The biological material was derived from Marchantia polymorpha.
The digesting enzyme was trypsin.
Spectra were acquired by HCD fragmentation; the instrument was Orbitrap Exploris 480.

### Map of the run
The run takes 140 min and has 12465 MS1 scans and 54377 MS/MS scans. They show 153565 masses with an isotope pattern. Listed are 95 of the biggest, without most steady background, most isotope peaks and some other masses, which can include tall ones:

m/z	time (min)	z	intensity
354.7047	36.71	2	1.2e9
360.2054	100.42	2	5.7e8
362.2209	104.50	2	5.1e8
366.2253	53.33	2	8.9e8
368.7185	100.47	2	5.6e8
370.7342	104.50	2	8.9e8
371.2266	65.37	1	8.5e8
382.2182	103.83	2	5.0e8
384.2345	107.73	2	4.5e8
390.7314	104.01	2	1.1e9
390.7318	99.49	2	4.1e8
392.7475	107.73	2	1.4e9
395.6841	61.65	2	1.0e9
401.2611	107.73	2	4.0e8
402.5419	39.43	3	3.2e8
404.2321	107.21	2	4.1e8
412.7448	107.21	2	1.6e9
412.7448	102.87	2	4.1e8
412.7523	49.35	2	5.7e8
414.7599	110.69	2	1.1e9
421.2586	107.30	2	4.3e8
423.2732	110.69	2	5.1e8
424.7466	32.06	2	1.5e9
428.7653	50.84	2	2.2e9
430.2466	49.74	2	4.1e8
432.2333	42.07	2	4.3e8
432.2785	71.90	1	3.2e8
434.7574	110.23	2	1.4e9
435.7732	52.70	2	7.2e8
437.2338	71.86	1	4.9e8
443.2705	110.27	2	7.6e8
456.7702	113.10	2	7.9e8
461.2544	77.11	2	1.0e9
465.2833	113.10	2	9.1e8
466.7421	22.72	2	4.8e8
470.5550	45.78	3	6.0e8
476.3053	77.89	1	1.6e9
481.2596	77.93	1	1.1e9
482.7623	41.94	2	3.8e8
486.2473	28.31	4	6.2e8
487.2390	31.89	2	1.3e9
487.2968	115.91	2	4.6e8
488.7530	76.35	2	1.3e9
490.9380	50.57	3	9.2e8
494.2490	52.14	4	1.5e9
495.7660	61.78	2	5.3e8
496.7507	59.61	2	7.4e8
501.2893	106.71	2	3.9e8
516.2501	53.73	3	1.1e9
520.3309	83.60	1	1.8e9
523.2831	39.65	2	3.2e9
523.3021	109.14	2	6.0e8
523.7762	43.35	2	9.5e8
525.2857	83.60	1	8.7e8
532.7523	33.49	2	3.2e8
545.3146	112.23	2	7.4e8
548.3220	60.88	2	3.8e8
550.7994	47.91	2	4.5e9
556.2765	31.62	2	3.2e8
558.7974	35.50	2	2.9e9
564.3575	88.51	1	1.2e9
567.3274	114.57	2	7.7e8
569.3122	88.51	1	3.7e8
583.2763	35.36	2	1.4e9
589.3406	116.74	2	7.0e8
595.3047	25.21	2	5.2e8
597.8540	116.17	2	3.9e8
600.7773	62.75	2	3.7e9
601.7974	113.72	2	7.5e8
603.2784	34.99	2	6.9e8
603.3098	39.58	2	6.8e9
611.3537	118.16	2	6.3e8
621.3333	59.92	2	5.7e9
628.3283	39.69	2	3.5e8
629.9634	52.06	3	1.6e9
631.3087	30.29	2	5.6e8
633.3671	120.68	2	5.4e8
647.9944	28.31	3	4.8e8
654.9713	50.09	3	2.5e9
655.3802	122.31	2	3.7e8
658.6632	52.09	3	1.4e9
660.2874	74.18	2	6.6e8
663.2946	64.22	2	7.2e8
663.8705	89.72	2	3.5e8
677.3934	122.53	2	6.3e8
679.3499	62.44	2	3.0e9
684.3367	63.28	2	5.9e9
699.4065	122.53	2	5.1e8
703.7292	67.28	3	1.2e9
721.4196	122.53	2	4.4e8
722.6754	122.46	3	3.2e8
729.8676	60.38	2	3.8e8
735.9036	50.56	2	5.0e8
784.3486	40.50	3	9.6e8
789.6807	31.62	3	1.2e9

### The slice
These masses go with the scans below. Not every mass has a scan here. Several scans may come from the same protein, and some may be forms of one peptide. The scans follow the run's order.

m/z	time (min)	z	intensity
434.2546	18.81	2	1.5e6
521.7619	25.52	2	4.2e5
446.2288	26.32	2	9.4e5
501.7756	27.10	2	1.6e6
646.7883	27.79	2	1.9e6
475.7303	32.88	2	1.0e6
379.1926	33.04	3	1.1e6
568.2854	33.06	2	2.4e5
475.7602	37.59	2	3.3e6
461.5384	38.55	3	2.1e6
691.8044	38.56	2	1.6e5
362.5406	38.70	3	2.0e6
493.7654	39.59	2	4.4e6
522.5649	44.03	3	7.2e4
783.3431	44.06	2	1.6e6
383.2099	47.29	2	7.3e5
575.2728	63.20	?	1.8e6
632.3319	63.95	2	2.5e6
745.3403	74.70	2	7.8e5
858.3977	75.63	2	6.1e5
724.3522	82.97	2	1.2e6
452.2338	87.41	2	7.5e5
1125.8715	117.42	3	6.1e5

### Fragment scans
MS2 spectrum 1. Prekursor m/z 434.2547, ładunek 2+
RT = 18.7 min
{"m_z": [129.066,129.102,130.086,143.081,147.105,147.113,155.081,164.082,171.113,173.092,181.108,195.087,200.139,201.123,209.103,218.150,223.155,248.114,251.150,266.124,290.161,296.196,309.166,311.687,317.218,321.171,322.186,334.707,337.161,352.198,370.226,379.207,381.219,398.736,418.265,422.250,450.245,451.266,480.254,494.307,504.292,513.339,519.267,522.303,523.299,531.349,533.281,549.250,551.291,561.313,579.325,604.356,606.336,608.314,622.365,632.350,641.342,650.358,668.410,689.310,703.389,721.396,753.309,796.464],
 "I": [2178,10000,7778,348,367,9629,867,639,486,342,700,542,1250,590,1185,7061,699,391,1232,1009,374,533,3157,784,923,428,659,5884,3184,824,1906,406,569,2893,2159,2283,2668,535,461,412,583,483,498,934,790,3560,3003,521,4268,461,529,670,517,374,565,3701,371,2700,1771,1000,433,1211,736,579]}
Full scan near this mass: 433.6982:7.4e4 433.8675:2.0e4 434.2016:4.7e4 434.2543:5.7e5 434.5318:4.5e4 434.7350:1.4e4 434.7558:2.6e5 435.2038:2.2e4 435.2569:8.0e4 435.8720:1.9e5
Best candidate: AGAHLTVAK
Confidence: very strong, 99%
Fragment ions: 129.066 b2, 129.102 y1-H2O, 130.086 y1-NH3, 147.113 y1, 171.113 int(VA), 181.108 int(AH-CO), 200.139 y2-H2O, 201.123 y2-NH3, 209.103 int(AH), 218.150 y2, 223.155 int(HL-CO), 251.150 int(HL), 266.124 int(GAH), 309.166 a4, 317.218 y3, 322.186 int(AHL), 334.707 y6++, 337.161 b4, 352.198 b8-H2O++, 370.226 y7++, 379.207 int(GAHL), 398.736 y8++, 418.265 y4, 422.250 a5, 450.245 b5, 451.266 int(HLTV), 513.339 y5-H2O, 523.299 a6, 531.349 y5, 533.281 b6-H2O, 551.291 b6, 622.365 a7, 632.350 b7-H2O, 650.358 b7, 668.410 y6, 703.389 b8-H2O, 721.396 b8, 796.464 y8

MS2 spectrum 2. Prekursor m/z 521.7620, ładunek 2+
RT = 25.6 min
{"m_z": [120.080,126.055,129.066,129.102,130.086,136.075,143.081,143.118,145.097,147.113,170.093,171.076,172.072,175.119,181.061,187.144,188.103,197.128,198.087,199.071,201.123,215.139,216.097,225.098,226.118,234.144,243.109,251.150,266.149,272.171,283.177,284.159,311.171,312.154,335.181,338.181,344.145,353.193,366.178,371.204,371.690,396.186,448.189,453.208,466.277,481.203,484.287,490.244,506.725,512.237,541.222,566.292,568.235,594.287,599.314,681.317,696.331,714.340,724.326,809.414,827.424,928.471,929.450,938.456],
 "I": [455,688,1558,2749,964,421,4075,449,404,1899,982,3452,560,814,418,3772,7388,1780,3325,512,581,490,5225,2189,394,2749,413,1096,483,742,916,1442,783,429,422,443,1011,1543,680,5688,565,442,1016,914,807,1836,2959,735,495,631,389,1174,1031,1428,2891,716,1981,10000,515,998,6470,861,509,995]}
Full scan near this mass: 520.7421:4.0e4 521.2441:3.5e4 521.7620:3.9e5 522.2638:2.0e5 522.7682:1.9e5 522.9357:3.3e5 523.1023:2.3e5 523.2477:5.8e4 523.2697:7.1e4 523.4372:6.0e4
Best candidate: NTIDDIHSK
Confidence: very strong, 99%
Fragment ions: 129.102 y1-H2O, 130.086 y1-NH3, 147.113 y1, 187.144 int(TI-CO), 188.103 a2, 197.128 int(TI-H2O), 198.087 b2-H2O, 199.071 b2-NH3, 215.139 int(TI), 216.097 b2, 225.098 int(HS), 234.144 y2, 251.150 int(IH), 311.171 b3-H2O, 312.154 b3-NH3, 338.181 int(IHS), 344.145 int(IDD), 353.193 y3-H2O, 366.178 int(DIH), 371.204 y3, 396.186 b7-H2O++, 453.208 int(DIHS), 466.277 y4-H2O, 481.203 int(DDIH), 484.287 y4, 541.222 b5-H2O, 599.314 y5, 696.331 y6-H2O, 714.340 y6, 809.414 y7-H2O, 827.424 y7, 928.471 y8

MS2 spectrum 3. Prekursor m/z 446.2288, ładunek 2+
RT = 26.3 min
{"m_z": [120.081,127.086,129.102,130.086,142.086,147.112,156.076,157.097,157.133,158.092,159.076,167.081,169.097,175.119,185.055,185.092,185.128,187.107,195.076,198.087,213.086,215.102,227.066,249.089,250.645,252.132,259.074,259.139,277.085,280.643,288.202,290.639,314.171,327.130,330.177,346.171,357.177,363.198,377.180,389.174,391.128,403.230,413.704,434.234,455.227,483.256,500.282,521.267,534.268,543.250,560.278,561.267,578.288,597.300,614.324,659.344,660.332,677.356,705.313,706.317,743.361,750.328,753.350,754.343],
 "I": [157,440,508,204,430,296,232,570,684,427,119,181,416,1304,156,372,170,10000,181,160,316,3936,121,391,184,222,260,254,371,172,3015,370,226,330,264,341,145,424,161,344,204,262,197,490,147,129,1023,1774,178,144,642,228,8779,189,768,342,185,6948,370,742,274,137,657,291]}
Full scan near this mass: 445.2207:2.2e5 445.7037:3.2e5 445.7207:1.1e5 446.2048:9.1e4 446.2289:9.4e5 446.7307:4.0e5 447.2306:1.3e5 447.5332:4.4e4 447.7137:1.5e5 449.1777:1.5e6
Best candidate: DVVGSASTR
Confidence: very strong, 99%
Fragment ions: 129.102 int(VG-CO), 157.097 int(VG), 158.092 y1-NH3, 159.076 int(SA), 175.119 y1, 187.107 a2, 215.102 b2, 252.132 y5-H2O++, 259.139 y2-NH3, 280.643 y6-H2O++, 314.171 b3, 330.177 y7-H2O++, 346.171 y3-NH3, 363.198 y3, 434.234 y4, 521.267 y5, 560.278 y6-H2O, 561.267 y6-NH3, 578.288 y6, 659.344 y7-H2O, 660.332 y7-NH3, 677.356 y7
Probably mixed in: M(ox)ENPDLR (2+, m/z 445.70): 277.085 b2, 288.202 y2, 391.128 b3, 403.230 y3, 500.282 y4, 614.324 y5

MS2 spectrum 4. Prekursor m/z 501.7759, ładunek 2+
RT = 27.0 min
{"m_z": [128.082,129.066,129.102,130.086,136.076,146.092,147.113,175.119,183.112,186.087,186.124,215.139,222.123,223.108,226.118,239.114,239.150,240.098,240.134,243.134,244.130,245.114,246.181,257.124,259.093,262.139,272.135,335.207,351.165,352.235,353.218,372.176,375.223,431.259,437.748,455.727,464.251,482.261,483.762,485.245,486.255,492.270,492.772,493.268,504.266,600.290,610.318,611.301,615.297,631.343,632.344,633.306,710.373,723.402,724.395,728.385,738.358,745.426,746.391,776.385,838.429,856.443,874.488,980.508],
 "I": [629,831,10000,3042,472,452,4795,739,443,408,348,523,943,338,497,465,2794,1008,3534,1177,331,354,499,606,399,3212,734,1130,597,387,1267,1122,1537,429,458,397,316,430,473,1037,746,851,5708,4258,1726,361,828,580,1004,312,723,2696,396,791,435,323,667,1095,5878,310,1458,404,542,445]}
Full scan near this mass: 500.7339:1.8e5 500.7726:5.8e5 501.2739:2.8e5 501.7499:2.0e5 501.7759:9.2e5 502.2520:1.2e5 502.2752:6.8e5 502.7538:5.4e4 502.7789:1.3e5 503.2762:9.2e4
Best candidate: QKLEELDK
Confidence: very strong, 99%
Fragment ions: 129.102 y1-H2O, 130.086 y1-NH3, 147.113 y1, 215.139 int(LE-CO), 239.150 b2-H2O, 240.134 b2-NH3, 243.134 int(LE), 244.130 y2-H2O, 245.114 y2-NH3, 259.093 int(EE), 262.139 y2, 352.235 b3-H2O, 353.218 b3-NH3, 372.176 int(LEE), 375.223 y3, 437.748 y7++, 482.261 b4-NH3, 486.255 y4-H2O, 492.772 precursor-H2O++, 493.268 precursor-NH3++, 504.266 y4, 610.318 b5-H2O, 611.301 b5-NH3, 615.297 y5-H2O, 633.306 y5, 723.402 b6-H2O, 728.385 y6-H2O, 746.391 y6, 838.429 b7-H2O, 856.443 b7, 874.488 y7

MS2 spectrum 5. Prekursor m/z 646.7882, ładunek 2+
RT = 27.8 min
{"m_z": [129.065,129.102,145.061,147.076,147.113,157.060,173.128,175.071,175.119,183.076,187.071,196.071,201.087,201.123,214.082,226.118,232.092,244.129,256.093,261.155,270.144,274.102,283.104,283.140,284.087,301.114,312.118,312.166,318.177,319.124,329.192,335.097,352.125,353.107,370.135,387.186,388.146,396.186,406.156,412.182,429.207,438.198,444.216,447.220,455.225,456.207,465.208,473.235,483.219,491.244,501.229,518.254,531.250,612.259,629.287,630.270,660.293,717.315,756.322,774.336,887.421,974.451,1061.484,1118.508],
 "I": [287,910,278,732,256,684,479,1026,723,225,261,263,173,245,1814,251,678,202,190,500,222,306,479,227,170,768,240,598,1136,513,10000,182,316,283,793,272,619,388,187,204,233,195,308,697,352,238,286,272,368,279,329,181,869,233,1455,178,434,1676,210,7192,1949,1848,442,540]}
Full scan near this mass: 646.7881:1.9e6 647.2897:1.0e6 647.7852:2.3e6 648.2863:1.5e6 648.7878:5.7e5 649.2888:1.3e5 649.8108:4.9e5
Best candidate: SSGSSLGGESDPGR
Confidence: very strong, 99%
Fragment ions: 145.061 int(SG), 147.076 a2, 157.060 b2-H2O, 173.128 int(SL-CO), 175.071 b2, 175.119 y1, 187.071 int(GE), 201.123 int(SL), 214.082 b3-H2O, 232.092 b3, 256.093 int(GES-H2O), 274.102 int(GES), 301.114 b4-H2O, 312.166 y3-NH3, 319.124 b4, 329.192 y3, 388.146 b5-H2O, 406.156 b5, 444.216 y4, 501.229 b6-H2O, 531.250 y5, 660.293 y6, 717.315 y7, 756.322 y8-H2O, 774.336 y8, 887.421 y9, 974.451 y10, 1061.484 y11, 1118.508 y12

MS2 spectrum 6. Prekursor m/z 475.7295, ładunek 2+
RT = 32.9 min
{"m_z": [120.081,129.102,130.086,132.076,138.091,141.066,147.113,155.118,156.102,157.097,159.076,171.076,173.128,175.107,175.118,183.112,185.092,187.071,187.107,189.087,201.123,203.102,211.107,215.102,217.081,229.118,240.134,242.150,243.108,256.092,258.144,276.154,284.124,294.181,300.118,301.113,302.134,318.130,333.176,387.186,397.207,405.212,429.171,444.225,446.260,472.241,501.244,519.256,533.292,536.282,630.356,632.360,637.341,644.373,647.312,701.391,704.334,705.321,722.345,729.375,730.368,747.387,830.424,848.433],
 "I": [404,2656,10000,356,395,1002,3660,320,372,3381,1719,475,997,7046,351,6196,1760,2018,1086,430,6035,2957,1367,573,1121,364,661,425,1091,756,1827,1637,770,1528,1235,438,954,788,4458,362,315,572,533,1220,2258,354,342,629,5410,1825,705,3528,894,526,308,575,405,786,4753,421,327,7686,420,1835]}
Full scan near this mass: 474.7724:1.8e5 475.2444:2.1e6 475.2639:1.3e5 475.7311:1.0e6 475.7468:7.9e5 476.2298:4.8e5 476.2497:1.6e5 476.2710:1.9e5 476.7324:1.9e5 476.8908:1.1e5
Best candidate: EVGENQFK
Confidence: moderate, 75%
Fragment ions: 120.081 imm(F), 129.102 y1-H2O, 130.086 y1-NH3, 147.113 y1, 201.123 a2, 211.107 b2-H2O, 229.118 b2, 258.144 a3, 294.181 y2, 301.113 int(GEN), 405.212 y3-NH3, 429.171 int(GENQ), 519.256 y4-NH3, 536.282 y4, 647.312 y5-H2O, 704.334 y6-H2O, 705.321 y6-NH3, 722.345 y6
Probably mixed in: TTDVSLGEK (2+, m/z 475.24): 203.102 b2, 276.154 y2, 318.130 b3, 333.176 y3, 446.260 y4, 533.292 y5, 632.360 y6, 747.387 y7, 848.433 y8

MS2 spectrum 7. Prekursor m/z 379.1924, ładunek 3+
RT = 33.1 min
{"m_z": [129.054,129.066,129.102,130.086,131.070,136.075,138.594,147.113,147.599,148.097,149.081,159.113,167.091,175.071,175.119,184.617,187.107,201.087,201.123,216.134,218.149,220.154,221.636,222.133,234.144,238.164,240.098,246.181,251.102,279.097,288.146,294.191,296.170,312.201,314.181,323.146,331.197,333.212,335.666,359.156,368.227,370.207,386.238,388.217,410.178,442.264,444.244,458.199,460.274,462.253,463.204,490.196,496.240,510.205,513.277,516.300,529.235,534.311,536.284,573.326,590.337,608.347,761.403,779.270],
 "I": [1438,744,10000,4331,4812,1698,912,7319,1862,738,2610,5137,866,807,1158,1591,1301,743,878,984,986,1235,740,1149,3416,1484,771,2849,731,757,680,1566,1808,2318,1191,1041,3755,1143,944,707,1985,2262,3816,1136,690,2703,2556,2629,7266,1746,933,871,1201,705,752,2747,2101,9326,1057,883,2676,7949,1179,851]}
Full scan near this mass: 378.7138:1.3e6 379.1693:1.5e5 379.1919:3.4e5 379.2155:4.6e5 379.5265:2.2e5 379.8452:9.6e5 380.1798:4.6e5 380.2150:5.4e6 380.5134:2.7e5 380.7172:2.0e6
Best candidate: MDKDLAEVSK
Confidence: very strong, 99%
Fragment ions: 129.102 y1-H2O, 130.086 y1-NH3, 147.113 y1, 216.134 y2-H2O, 234.144 y2, 333.212 y3, 444.244 y4-H2O, 462.253 y4, 490.196 b4, 761.403 y7

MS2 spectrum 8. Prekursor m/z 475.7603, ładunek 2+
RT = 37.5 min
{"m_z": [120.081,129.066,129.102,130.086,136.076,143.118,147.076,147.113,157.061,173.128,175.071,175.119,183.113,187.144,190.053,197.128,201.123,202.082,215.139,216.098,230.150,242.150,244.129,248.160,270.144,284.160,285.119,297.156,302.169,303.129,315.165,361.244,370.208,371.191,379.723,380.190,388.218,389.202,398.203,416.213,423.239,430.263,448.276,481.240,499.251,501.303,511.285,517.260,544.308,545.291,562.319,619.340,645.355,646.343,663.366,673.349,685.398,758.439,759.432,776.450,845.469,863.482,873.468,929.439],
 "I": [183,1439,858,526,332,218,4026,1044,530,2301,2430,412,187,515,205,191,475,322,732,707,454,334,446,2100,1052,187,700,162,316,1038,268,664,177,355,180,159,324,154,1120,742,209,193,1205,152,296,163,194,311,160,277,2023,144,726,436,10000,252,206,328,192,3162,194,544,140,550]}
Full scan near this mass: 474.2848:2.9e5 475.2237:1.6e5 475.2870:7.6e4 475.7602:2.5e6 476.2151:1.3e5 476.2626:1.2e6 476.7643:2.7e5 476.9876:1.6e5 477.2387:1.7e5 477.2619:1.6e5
Best candidate: SSITNSLTK
Confidence: very strong, 99%
Fragment ions: 129.102 y1-H2O, 130.086 y1-NH3, 147.076 a2, 147.113 y1, 157.061 b2-H2O, 173.128 int(SI-CO), 175.071 b2, 183.113 int(SI-H2O), 187.144 int(IT-CO), 197.128 int(IT-H2O), 201.123 int(SI), 202.082 int(NS), 215.139 int(IT), 216.098 int(TN), 230.150 y2-H2O, 248.160 y2, 270.144 b3-H2O, 284.160 int(SIT-H2O), 285.119 int(TNS-H2O), 297.156 int(NSL-H2O), 302.169 int(SIT), 303.129 int(TNS), 315.165 int(NSL), 361.244 y3, 371.191 b4-H2O, 379.723 y7-H2O++, 389.202 b4, 416.213 int(SITN), 423.239 y8-H2O++, 430.263 y4-H2O, 448.276 y4, 544.308 y5-H2O, 545.291 y5-NH3, 562.319 y5, 645.355 y6-H2O, 646.343 y6-NH3, 663.366 y6, 758.439 y7-H2O, 776.450 y7, 845.469 y8-H2O, 863.482 y8

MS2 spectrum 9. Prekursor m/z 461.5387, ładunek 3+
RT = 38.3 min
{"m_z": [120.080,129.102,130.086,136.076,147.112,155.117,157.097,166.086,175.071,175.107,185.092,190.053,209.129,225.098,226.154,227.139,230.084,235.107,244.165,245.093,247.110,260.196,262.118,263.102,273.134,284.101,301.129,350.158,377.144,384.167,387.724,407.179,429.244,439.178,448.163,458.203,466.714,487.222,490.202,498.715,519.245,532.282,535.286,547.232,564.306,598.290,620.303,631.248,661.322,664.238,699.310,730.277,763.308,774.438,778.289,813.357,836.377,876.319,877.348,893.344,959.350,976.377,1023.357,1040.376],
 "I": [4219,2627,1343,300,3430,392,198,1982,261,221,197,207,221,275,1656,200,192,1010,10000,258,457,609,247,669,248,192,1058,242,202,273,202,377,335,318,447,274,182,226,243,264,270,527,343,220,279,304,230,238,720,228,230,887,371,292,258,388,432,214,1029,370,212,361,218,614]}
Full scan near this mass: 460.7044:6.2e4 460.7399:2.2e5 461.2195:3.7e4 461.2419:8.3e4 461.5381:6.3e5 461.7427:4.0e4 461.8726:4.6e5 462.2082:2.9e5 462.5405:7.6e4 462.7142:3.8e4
Best candidate: VM(ox)YHSENFDPK
Confidence: very strong, 99%
Fragment ions: 120.080 imm(F), 129.102 y1-H2O, 130.086 y1-NH3, 136.076 imm(Y), 147.112 y1, 225.098 int(HS), 226.154 y2-H2O, 227.139 y2-NH3, 235.107 int(FD-CO), 244.165 y2, 247.110 b2, 262.118 int(NF), 263.102 int(FD), 273.134 int(YH-CO), 301.129 int(YH), 377.144 int(NFD), 439.178 b7++, 448.163 int(M(ox)YH), 487.222 y8++, 547.232 b4, 620.303 y5, 699.310 b6-CH4SO, 763.308 b6, 836.377 y7, 877.348 b7

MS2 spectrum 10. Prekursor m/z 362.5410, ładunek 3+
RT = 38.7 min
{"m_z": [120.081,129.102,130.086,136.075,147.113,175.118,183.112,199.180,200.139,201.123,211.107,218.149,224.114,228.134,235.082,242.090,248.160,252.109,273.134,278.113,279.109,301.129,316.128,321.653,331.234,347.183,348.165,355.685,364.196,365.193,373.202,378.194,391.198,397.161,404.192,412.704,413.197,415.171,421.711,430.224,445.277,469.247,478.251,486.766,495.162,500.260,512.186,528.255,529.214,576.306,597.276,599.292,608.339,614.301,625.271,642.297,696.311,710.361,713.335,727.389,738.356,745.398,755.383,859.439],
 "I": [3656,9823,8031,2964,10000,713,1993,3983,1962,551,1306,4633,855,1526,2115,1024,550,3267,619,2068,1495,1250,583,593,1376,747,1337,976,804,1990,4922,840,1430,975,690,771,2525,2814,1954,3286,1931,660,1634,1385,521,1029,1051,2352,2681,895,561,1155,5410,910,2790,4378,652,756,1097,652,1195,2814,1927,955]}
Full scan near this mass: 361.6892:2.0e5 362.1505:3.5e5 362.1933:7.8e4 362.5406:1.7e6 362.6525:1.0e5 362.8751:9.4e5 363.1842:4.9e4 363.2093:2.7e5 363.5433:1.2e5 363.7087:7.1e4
Best candidate: ILNHYNLAK
Confidence: very strong, 99%
Fragment ions: 129.102 y1-H2O, 130.086 y1-NH3, 136.075 imm(Y), 147.113 y1, 199.180 a2, 200.139 y2-H2O, 201.123 y2-NH3, 218.149 y2, 224.114 int(NH-CO), 228.134 int(LN), 252.109 int(NH), 273.134 int(HY-CO), 278.113 int(YN), 301.129 int(HY), 331.234 y3, 365.193 int(LNH), 373.202 y6++, 378.194 b6++, 391.198 int(YNL), 415.171 int(NHY), 421.711 y7-NH3++, 430.224 y7++, 445.277 y4, 478.251 y8-NH3++, 486.766 y8++, 528.255 int(LNHY), 529.214 int(NHYN), 608.339 y5, 727.389 a6, 738.356 b6-NH3, 745.398 y6, 755.383 b6, 859.439 y7

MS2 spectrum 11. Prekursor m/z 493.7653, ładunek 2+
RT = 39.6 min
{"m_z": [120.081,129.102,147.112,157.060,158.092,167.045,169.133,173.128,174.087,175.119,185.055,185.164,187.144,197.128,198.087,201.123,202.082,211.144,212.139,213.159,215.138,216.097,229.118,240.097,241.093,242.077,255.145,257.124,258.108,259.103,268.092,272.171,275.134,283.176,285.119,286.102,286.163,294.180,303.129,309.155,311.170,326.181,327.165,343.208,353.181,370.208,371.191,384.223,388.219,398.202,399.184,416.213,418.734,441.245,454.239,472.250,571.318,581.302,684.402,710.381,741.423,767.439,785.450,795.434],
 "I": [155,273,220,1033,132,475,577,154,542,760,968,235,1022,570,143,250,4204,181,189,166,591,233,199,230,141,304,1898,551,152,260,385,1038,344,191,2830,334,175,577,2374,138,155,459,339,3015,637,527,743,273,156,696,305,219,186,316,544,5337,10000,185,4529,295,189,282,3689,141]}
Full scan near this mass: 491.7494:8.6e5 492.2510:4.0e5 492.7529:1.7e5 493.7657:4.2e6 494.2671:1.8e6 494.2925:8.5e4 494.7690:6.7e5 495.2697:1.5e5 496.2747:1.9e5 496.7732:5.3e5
Best candidate: SNTLVEAPR
Confidence: very strong, 99%
Fragment ions: 158.092 y1-NH3, 174.087 a2, 175.119 y1, 185.055 b2-NH3, 185.164 int(LV-CO), 187.144 int(TL-CO), 197.128 int(TL-H2O), 198.087 int(NT-H2O), 201.123 int(VE-CO), 202.082 b2, 213.159 int(LV), 215.138 int(TL), 216.097 int(NT), 229.118 int(VE), 255.145 y2-NH3, 272.171 y2, 275.134 a3, 285.119 b3-H2O, 286.102 b3-NH3, 286.163 y5++, 303.129 b3, 326.181 y3-NH3, 343.208 y3, 384.223 y7-H2O++, 388.219 a4, 398.202 b4-H2O, 399.184 b4-NH3, 416.213 b4, 441.245 y8-H2O++, 454.239 y4-H2O, 472.250 y4, 571.318 y5, 684.402 y6, 767.439 y7-H2O, 785.450 y7

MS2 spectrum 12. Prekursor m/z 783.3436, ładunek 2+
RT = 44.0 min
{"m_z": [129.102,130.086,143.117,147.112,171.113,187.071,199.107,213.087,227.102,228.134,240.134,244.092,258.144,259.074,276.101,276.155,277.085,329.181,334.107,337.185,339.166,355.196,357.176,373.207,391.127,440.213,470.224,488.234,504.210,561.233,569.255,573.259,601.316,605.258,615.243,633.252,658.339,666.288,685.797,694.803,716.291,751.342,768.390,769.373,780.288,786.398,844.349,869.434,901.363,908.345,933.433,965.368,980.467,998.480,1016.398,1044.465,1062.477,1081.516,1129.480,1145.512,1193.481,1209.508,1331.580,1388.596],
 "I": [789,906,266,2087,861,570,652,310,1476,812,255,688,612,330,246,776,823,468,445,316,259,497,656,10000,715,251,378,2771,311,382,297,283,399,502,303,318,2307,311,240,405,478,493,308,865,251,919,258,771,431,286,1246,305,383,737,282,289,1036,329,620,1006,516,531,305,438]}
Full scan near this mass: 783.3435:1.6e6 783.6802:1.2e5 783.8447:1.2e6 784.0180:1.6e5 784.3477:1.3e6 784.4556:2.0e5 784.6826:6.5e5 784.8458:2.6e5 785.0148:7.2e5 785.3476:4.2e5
Best candidate: LGGEM(ox)EM(ox)QGIDPEK
Confidence: very strong, 99%
Fragment ions: 129.102 y1-H2O, 130.086 y1-NH3, 143.117 a2, 147.112 y1, 171.113 b2, 187.071 int(GE), 199.107 int(PE-CO), 213.087 int(DP), 227.102 int(PE), 228.134 b3, 244.092 int(GGE), 258.144 y2-H2O, 259.074 int(EM(ox)-H2O), 276.101 int(M(ox)Q), 276.155 y2, 277.085 int(EM(ox)), 329.181 a4, 334.107 int(GEM(ox)), 339.166 b4-H2O, 355.196 y3-H2O, 357.176 b4, 373.207 y3, 391.127 int(GGEM(ox)), 440.213 b5-CH4SO, 470.224 y4-H2O, 488.234 y4, 504.210 b5, 569.255 b6-CH4SO, 573.259 y10-CH4SO++, 601.316 y5, 605.258 y10++, 615.243 b6-H2O, 633.252 b6, 658.339 y6, 716.291 b7-CH4SO, 751.342 precursor-CH4SO++, 768.390 y7-H2O, 769.373 y7-NH3, 780.288 b7, 786.398 y7, 844.349 b8-CH4SO, 869.434 y8-CH4SO, 901.363 b9-CH4SO, 908.345 b8, 933.433 y8, 965.368 b9, 998.480 y9-CH4SO, 1044.465 y9-H2O, 1062.477 y9, 1129.480 b11-CH4SO, 1145.512 y10-CH4SO, 1193.481 b11, 1209.508 y10, 1331.580 y12-CH4SO, 1388.596 y13-CH4SO

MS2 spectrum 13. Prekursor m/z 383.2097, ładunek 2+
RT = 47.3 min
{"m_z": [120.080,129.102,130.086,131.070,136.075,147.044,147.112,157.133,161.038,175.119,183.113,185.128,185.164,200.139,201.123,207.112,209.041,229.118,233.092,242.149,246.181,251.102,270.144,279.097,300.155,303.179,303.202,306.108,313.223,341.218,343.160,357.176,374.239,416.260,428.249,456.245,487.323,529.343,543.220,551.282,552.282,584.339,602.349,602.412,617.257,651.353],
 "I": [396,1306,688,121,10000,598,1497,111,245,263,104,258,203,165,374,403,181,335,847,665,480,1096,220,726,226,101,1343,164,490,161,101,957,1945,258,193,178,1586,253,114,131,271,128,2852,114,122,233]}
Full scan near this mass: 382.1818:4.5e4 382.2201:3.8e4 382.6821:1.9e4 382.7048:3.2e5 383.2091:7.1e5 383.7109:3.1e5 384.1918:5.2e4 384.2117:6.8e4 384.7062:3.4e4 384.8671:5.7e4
Best candidate: YDIAGVK
Confidence: very strong, 99%
Fragment ions: 129.102 y1-H2O, 130.086 y1-NH3, 136.075 imm(Y), 147.112 y1, 157.133 int(IA-CO), 185.128 int(IA), 201.123 int(DI-CO), 229.118 int(DI), 242.149 int(IAG), 246.181 y2, 251.102 a2, 279.097 b2, 300.155 int(DIA), 303.202 y3, 341.218 int(IAGV), 357.176 int(DIAG), 374.239 y4, 487.323 y5, 584.339 y6-H2O, 602.349 y6

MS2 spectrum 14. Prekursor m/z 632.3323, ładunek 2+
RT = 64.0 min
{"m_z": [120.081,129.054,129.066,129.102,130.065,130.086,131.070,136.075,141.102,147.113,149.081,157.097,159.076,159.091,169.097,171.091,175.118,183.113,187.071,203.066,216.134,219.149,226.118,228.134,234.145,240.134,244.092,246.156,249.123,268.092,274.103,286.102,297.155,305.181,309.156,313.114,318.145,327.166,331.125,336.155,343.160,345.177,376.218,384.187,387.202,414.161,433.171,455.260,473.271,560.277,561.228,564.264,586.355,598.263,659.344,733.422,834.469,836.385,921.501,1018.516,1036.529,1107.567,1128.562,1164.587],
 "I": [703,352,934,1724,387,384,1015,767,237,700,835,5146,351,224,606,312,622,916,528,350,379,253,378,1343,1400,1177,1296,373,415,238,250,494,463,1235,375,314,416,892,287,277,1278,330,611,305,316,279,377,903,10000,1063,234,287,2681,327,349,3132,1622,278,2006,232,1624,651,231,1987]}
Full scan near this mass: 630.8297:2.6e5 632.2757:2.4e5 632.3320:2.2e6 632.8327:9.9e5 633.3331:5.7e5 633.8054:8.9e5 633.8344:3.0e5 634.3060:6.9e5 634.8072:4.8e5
Best candidate: VGADSTFLPAASK
Confidence: very strong, 99%
Fragment ions: 120.081 imm(F), 129.066 int(GA), 129.102 a2, 130.086 y1-NH3, 141.102 int(PA-CO), 147.113 y1, 157.097 b2, 159.076 int(AS), 169.097 int(PA), 187.071 int(AD), 203.066 int(DS), 216.134 y2-H2O, 228.134 b3, 234.145 y2, 240.134 int(PAA), 244.092 int(GAD), 249.123 int(TF), 274.103 int(ADS), 305.181 y3, 318.145 int(STF-H2O), 327.166 int(PAAS), 331.125 int(GADS), 336.155 int(STF), 343.160 b4, 376.218 y4, 455.260 y5-H2O, 473.271 y5, 586.355 y6, 733.422 y7, 834.469 y8, 921.501 y9, 1018.516 y10-H2O, 1036.529 y10, 1107.567 y11, 1164.587 y12

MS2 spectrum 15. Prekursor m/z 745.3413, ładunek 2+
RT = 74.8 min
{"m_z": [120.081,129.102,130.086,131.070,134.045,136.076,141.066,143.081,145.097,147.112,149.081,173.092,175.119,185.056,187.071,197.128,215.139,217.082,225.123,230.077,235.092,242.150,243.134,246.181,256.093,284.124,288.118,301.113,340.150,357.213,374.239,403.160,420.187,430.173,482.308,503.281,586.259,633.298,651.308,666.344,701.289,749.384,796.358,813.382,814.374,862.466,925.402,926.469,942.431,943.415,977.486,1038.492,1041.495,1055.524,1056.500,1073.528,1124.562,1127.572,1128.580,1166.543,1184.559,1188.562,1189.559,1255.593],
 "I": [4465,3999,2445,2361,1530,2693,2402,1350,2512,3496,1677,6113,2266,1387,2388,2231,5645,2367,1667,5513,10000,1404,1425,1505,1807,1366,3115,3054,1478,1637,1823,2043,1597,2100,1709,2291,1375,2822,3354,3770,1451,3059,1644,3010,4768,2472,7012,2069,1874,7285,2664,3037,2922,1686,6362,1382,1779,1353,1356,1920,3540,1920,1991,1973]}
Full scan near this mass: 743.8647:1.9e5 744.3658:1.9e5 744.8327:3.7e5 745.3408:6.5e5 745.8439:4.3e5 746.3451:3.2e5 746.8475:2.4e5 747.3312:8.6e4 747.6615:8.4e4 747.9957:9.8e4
Best candidate: ELDGVHYELQATD
Confidence: very strong, 99%
Fragment ions: 134.045 y1, 136.076 imm(Y), 145.097 int(AT-CO), 173.092 int(AT), 215.139 a2, 217.082 y2-H2O, 225.123 b2-H2O, 235.092 y2, 242.150 int(LQ), 243.134 b2, 288.118 y3-H2O, 340.150 b3-H2O, 430.173 int(HYE), 633.298 b6-H2O, 651.308 b6, 796.358 b7-H2O, 814.374 b7, 925.402 b8-H2O, 943.415 b8, 1038.492 b9-H2O, 1056.500 b9, 1166.543 b10-H2O, 1184.559 b10, 1255.593 b11

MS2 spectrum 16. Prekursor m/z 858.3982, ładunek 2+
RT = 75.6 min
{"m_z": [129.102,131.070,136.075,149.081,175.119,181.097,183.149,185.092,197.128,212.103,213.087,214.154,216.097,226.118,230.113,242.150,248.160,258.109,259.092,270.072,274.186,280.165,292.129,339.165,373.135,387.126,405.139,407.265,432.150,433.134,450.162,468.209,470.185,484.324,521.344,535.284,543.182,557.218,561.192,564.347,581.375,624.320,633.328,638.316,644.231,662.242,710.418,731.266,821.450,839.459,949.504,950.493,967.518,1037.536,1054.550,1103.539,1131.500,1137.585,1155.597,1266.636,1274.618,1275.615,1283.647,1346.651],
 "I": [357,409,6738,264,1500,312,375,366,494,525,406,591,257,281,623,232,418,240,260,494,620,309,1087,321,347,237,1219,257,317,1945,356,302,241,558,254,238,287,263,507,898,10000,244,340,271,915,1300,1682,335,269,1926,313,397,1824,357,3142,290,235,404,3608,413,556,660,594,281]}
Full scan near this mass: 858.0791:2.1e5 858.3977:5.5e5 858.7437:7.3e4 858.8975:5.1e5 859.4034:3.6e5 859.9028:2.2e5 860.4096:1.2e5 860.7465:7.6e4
Best candidate: GN(-nh3)DYQTSQEEPPLVR
Confidence: moderate, 70%
Fragment ions: 136.075 imm(Y), 175.119 y1, 212.103 int(QT-H2O), 216.097 int(SQ), 230.113 int(QT), 258.109 int(QE), 259.092 int(EE), 270.072 b3, 274.186 y2, 292.129 int(YQ), 405.139 a4, 407.265 int(PPLV), 433.134 b4, 484.324 y4, 543.182 b5-H2O, 561.192 b5, 564.347 y5-NH3, 581.375 y5, 633.328 y11-H2O++, 644.231 b6-H2O, 662.242 b6, 710.418 y6, 731.266 b7-H2O, 821.450 y7-H2O, 839.459 y7, 949.504 y8-H2O, 950.493 y8-NH3, 967.518 y8, 1054.550 y9, 1137.585 y10-H2O, 1155.597 y10, 1266.636 y11-NH3, 1283.647 y11

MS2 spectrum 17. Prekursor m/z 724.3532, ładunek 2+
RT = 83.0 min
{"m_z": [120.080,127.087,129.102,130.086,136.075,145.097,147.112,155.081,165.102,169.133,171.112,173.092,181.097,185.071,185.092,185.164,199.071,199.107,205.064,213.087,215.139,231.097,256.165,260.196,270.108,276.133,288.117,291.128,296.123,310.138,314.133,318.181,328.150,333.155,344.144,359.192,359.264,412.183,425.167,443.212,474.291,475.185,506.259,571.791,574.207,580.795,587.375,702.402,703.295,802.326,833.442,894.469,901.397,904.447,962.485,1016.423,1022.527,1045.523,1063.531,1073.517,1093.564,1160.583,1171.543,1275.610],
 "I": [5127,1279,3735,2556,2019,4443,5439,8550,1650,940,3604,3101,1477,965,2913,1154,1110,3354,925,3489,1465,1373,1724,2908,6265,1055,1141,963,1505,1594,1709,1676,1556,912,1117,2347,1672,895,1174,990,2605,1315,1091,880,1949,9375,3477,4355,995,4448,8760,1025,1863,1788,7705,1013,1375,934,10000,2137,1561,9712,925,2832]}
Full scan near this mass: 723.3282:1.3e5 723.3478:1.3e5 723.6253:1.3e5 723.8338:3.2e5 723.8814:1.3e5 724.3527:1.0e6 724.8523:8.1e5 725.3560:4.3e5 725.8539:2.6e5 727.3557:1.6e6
Best candidate: ATDPTEMDLDVIK
Confidence: very strong, 99%
Fragment ions: 129.102 y1-H2O, 130.086 y1-NH3, 145.097 a2, 147.112 y1, 155.081 b2-H2O, 171.112 int(PT-CO), 173.092 b2, 181.097 int(PT-H2O), 185.092 int(DP-CO), 199.107 int(PT), 213.087 int(DP), 231.097 int(TE), 260.196 y2, 270.108 b3-H2O, 288.117 b3, 296.123 int(TDP-H2O), 310.138 int(PTE-H2O), 314.133 int(TDP), 328.150 int(PTE), 344.144 int(DLD), 359.264 y3, 443.212 int(DLDV), 474.291 y4, 475.185 int(MDLD), 571.791 y10-H2O++, 580.795 y10++, 587.375 y5, 702.402 y6, 833.442 y7, 962.485 y8, 1045.523 y9-H2O, 1063.531 y9, 1160.583 y10, 1275.610 y11

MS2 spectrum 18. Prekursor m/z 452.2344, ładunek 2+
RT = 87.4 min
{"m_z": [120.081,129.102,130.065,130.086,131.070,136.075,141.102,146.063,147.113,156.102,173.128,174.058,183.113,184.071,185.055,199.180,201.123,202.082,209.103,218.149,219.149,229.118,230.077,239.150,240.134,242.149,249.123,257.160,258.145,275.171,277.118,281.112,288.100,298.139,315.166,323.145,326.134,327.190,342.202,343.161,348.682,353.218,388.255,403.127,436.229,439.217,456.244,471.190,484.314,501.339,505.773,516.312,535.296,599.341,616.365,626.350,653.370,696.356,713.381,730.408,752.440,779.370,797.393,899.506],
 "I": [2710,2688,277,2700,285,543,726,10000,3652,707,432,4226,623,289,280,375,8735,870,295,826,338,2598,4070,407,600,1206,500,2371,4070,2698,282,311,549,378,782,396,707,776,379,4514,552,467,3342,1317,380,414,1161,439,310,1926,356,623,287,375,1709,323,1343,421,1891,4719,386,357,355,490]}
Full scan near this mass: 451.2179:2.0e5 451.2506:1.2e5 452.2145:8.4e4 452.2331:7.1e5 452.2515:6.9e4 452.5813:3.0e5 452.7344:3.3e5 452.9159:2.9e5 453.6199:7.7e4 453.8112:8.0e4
Best candidate: (ac)-MNDLLQK
Confidence: very strong, 99%
Fragment ions: 129.102 y1-H2O, 130.086 y1-NH3, 146.063 a1, 147.113 y1, 174.058 b1, 202.082 int(ND-CO), 230.077 int(ND), 242.149 int(LQ), 257.160 y2-H2O, 258.145 y2-NH3, 275.171 y2, 288.100 b2, 342.202 int(DLL), 343.161 int(NDL), 388.255 y3, 403.127 b3, 456.244 int(NDLL), 484.314 y4-NH3, 501.339 y4, 599.341 y5-NH3, 616.365 y5, 713.381 y6-NH3, 730.408 y6
Probably mixed in: DIVEFVHANIAK (3+, m/z 452.58): 218.149 y2, 229.118 b2, 516.312 y5, 653.370 y6, 752.440 y7, 899.506 y8

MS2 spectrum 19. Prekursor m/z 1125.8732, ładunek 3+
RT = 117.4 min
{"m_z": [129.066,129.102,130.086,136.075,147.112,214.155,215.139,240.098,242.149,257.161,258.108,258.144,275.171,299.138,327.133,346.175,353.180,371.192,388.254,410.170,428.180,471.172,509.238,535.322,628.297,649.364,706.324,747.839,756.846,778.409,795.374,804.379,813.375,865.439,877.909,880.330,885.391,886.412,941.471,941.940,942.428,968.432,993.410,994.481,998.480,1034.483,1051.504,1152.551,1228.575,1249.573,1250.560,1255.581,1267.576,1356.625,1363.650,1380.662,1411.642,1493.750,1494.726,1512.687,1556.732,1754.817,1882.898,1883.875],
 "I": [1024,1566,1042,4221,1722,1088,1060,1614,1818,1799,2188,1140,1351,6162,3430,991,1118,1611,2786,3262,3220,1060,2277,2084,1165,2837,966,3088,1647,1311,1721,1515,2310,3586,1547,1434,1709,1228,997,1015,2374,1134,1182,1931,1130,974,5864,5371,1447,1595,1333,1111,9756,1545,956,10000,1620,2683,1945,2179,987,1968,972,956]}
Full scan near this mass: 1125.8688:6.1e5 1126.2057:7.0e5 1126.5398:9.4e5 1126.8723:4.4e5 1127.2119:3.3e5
Best candidate: YYTVTGQKPDEETLEQIIDTGESENFLQK
Confidence: very strong, 99%
Fragment ions: 129.102 y1-H2O, 130.086 y1-NH3, 136.075 imm(Y), 147.112 y1, 214.155 int(QI-CO), 215.139 int(TL), 240.098 int(EQ-H2O), 242.149 int(QI), 257.161 y2-H2O, 258.108 int(EQ), 258.144 y2-NH3, 275.171 y2, 299.138 a2, 327.133 b2, 353.180 int(LEQ-H2O), 371.192 int(LEQ), 388.254 y3, 410.170 b3-H2O, 428.180 b3, 471.172 int(PDEE), 509.238 b4-H2O, 535.322 y4, 628.297 b5, 649.364 y5, 706.324 b12++, 747.839 b13-H2O++, 756.846 b13++, 778.409 y6, 795.374 b7-H2O, 804.379 b14-H2O++, 813.375 b7, 865.439 y7, 877.909 b15++, 941.471 b8, 941.940 b16++, 994.481 y8, 998.480 b17++, 1034.483 y9-NH3, 1051.504 y9, 1152.551 y10, 1249.573 y11-H2O, 1250.560 y11-NH3, 1267.576 y11, 1380.662 y12, 1411.642 b12, 1493.750 y13, 1512.687 b13, 1754.817 b15

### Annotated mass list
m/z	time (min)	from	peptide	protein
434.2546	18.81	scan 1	AGAHLTVAK	t-SNARE coiled-coil homology domain-containing protein (A0AAF6BLX3)
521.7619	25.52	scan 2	NTIDDIHSK	Exocyst complex component SEC5 (A0AAF6B586)
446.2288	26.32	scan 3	DVVGSASTR	DAGKc domain-containing protein (A0AAF6BIA7)
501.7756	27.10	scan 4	QKLEELDK	t-SNARE coiled-coil homology domain-containing protein (A0AAF6BLX3)
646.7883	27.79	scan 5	SSGSSLGGESDPGR	Exocyst complex component SEC5 (A0AAF6B586)
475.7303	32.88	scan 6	EVGENQFK (uncertain)	Exocyst complex component SEC5 (A0AAF6B586), if the peptide is right
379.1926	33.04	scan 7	MDKDLAEVSK	t-SNARE coiled-coil homology domain-containing protein (A0AAF6BLX3)
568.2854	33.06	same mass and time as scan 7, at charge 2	MDKDLAEVSK	t-SNARE coiled-coil homology domain-containing protein (A0AAF6BLX3)
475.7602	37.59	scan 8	SSITNSLTK	t-SNARE coiled-coil homology domain-containing protein (A0AAF6BLX3)
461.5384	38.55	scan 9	VM(ox)YHSENFDPK	Exocyst complex component SEC5 (A0AAF6B586)
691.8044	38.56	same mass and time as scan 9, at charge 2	VM(ox)YHSENFDPK	Exocyst complex component SEC5 (A0AAF6B586)
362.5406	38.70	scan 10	ILNHYNLAK	Exocyst complex component SEC5 (A0AAF6B586)
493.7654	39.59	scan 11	SNTLVEAPR	Exocyst complex component SEC5 (A0AAF6B586)
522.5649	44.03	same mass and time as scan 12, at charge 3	LGGEM(ox)EM(ox)QGIDPEK	t-SNARE coiled-coil homology domain-containing protein (A0AAF6BLX3)
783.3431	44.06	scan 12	LGGEM(ox)EM(ox)QGIDPEK	t-SNARE coiled-coil homology domain-containing protein (A0AAF6BLX3)
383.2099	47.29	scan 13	YDIAGVK	DAGKc domain-containing protein (A0AAF6BIA7)
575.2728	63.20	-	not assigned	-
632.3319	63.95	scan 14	VGADSTFLPAASK	DAGKc domain-containing protein (A0AAF6BIA7)
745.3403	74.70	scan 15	ELDGVHYELQATD	ADF-H domain-containing protein (A0A176W3J9)
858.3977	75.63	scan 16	GN(-nh3)DYQTSQEEPPLVR (uncertain)	Exocyst complex component SEC5 (A0AAF6B586), if the peptide is right
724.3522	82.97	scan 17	ATDPTEMDLDVIK	ADF-H domain-containing protein (A0A176W3J9)
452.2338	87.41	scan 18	(ac)-MNDLLQK	t-SNARE coiled-coil homology domain-containing protein (A0AAF6BLX3)
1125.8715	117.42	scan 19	YYTVTGQKPDEETLEQIIDTGESENFLQK	t-SNARE coiled-coil homology domain-containing protein (A0AAF6BLX3)

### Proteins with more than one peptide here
- Scans 1, 4, 7, 8, 12, 18 and 19: 7 peptides of t-SNARE coiled-coil homology domain-containing protein (Mp_6g00050, A0AAF6BLX3). These scans cover residues 1-7, 24-37, 86-95, 102-109, 131-139, 167-195 and 264-272 of its 306 residues.
- Scans 2, 5, 9, 10 and 11: 5 peptides of Exocyst complex component SEC5 (Mp_4g01630, A0AAF6B586). These scans cover residues 154-162, 222-232, 281-289, 868-876 and 1104-1117 of its 1178 residues. Scans 6 and 16 may belong here too.
- Scans 3, 13 and 14: 3 peptides of DAGKc domain-containing protein (Mp_5g14360, A0AAF6BIA7). These scans cover residues 471-492 and 600-606 of its 813 residues.
- Scans 15 and 17: 2 peptides of ADF-H domain-containing protein (AXG93_2520s1150, A0A176W3J9). These scans cover residues 113-135 of its 242 residues.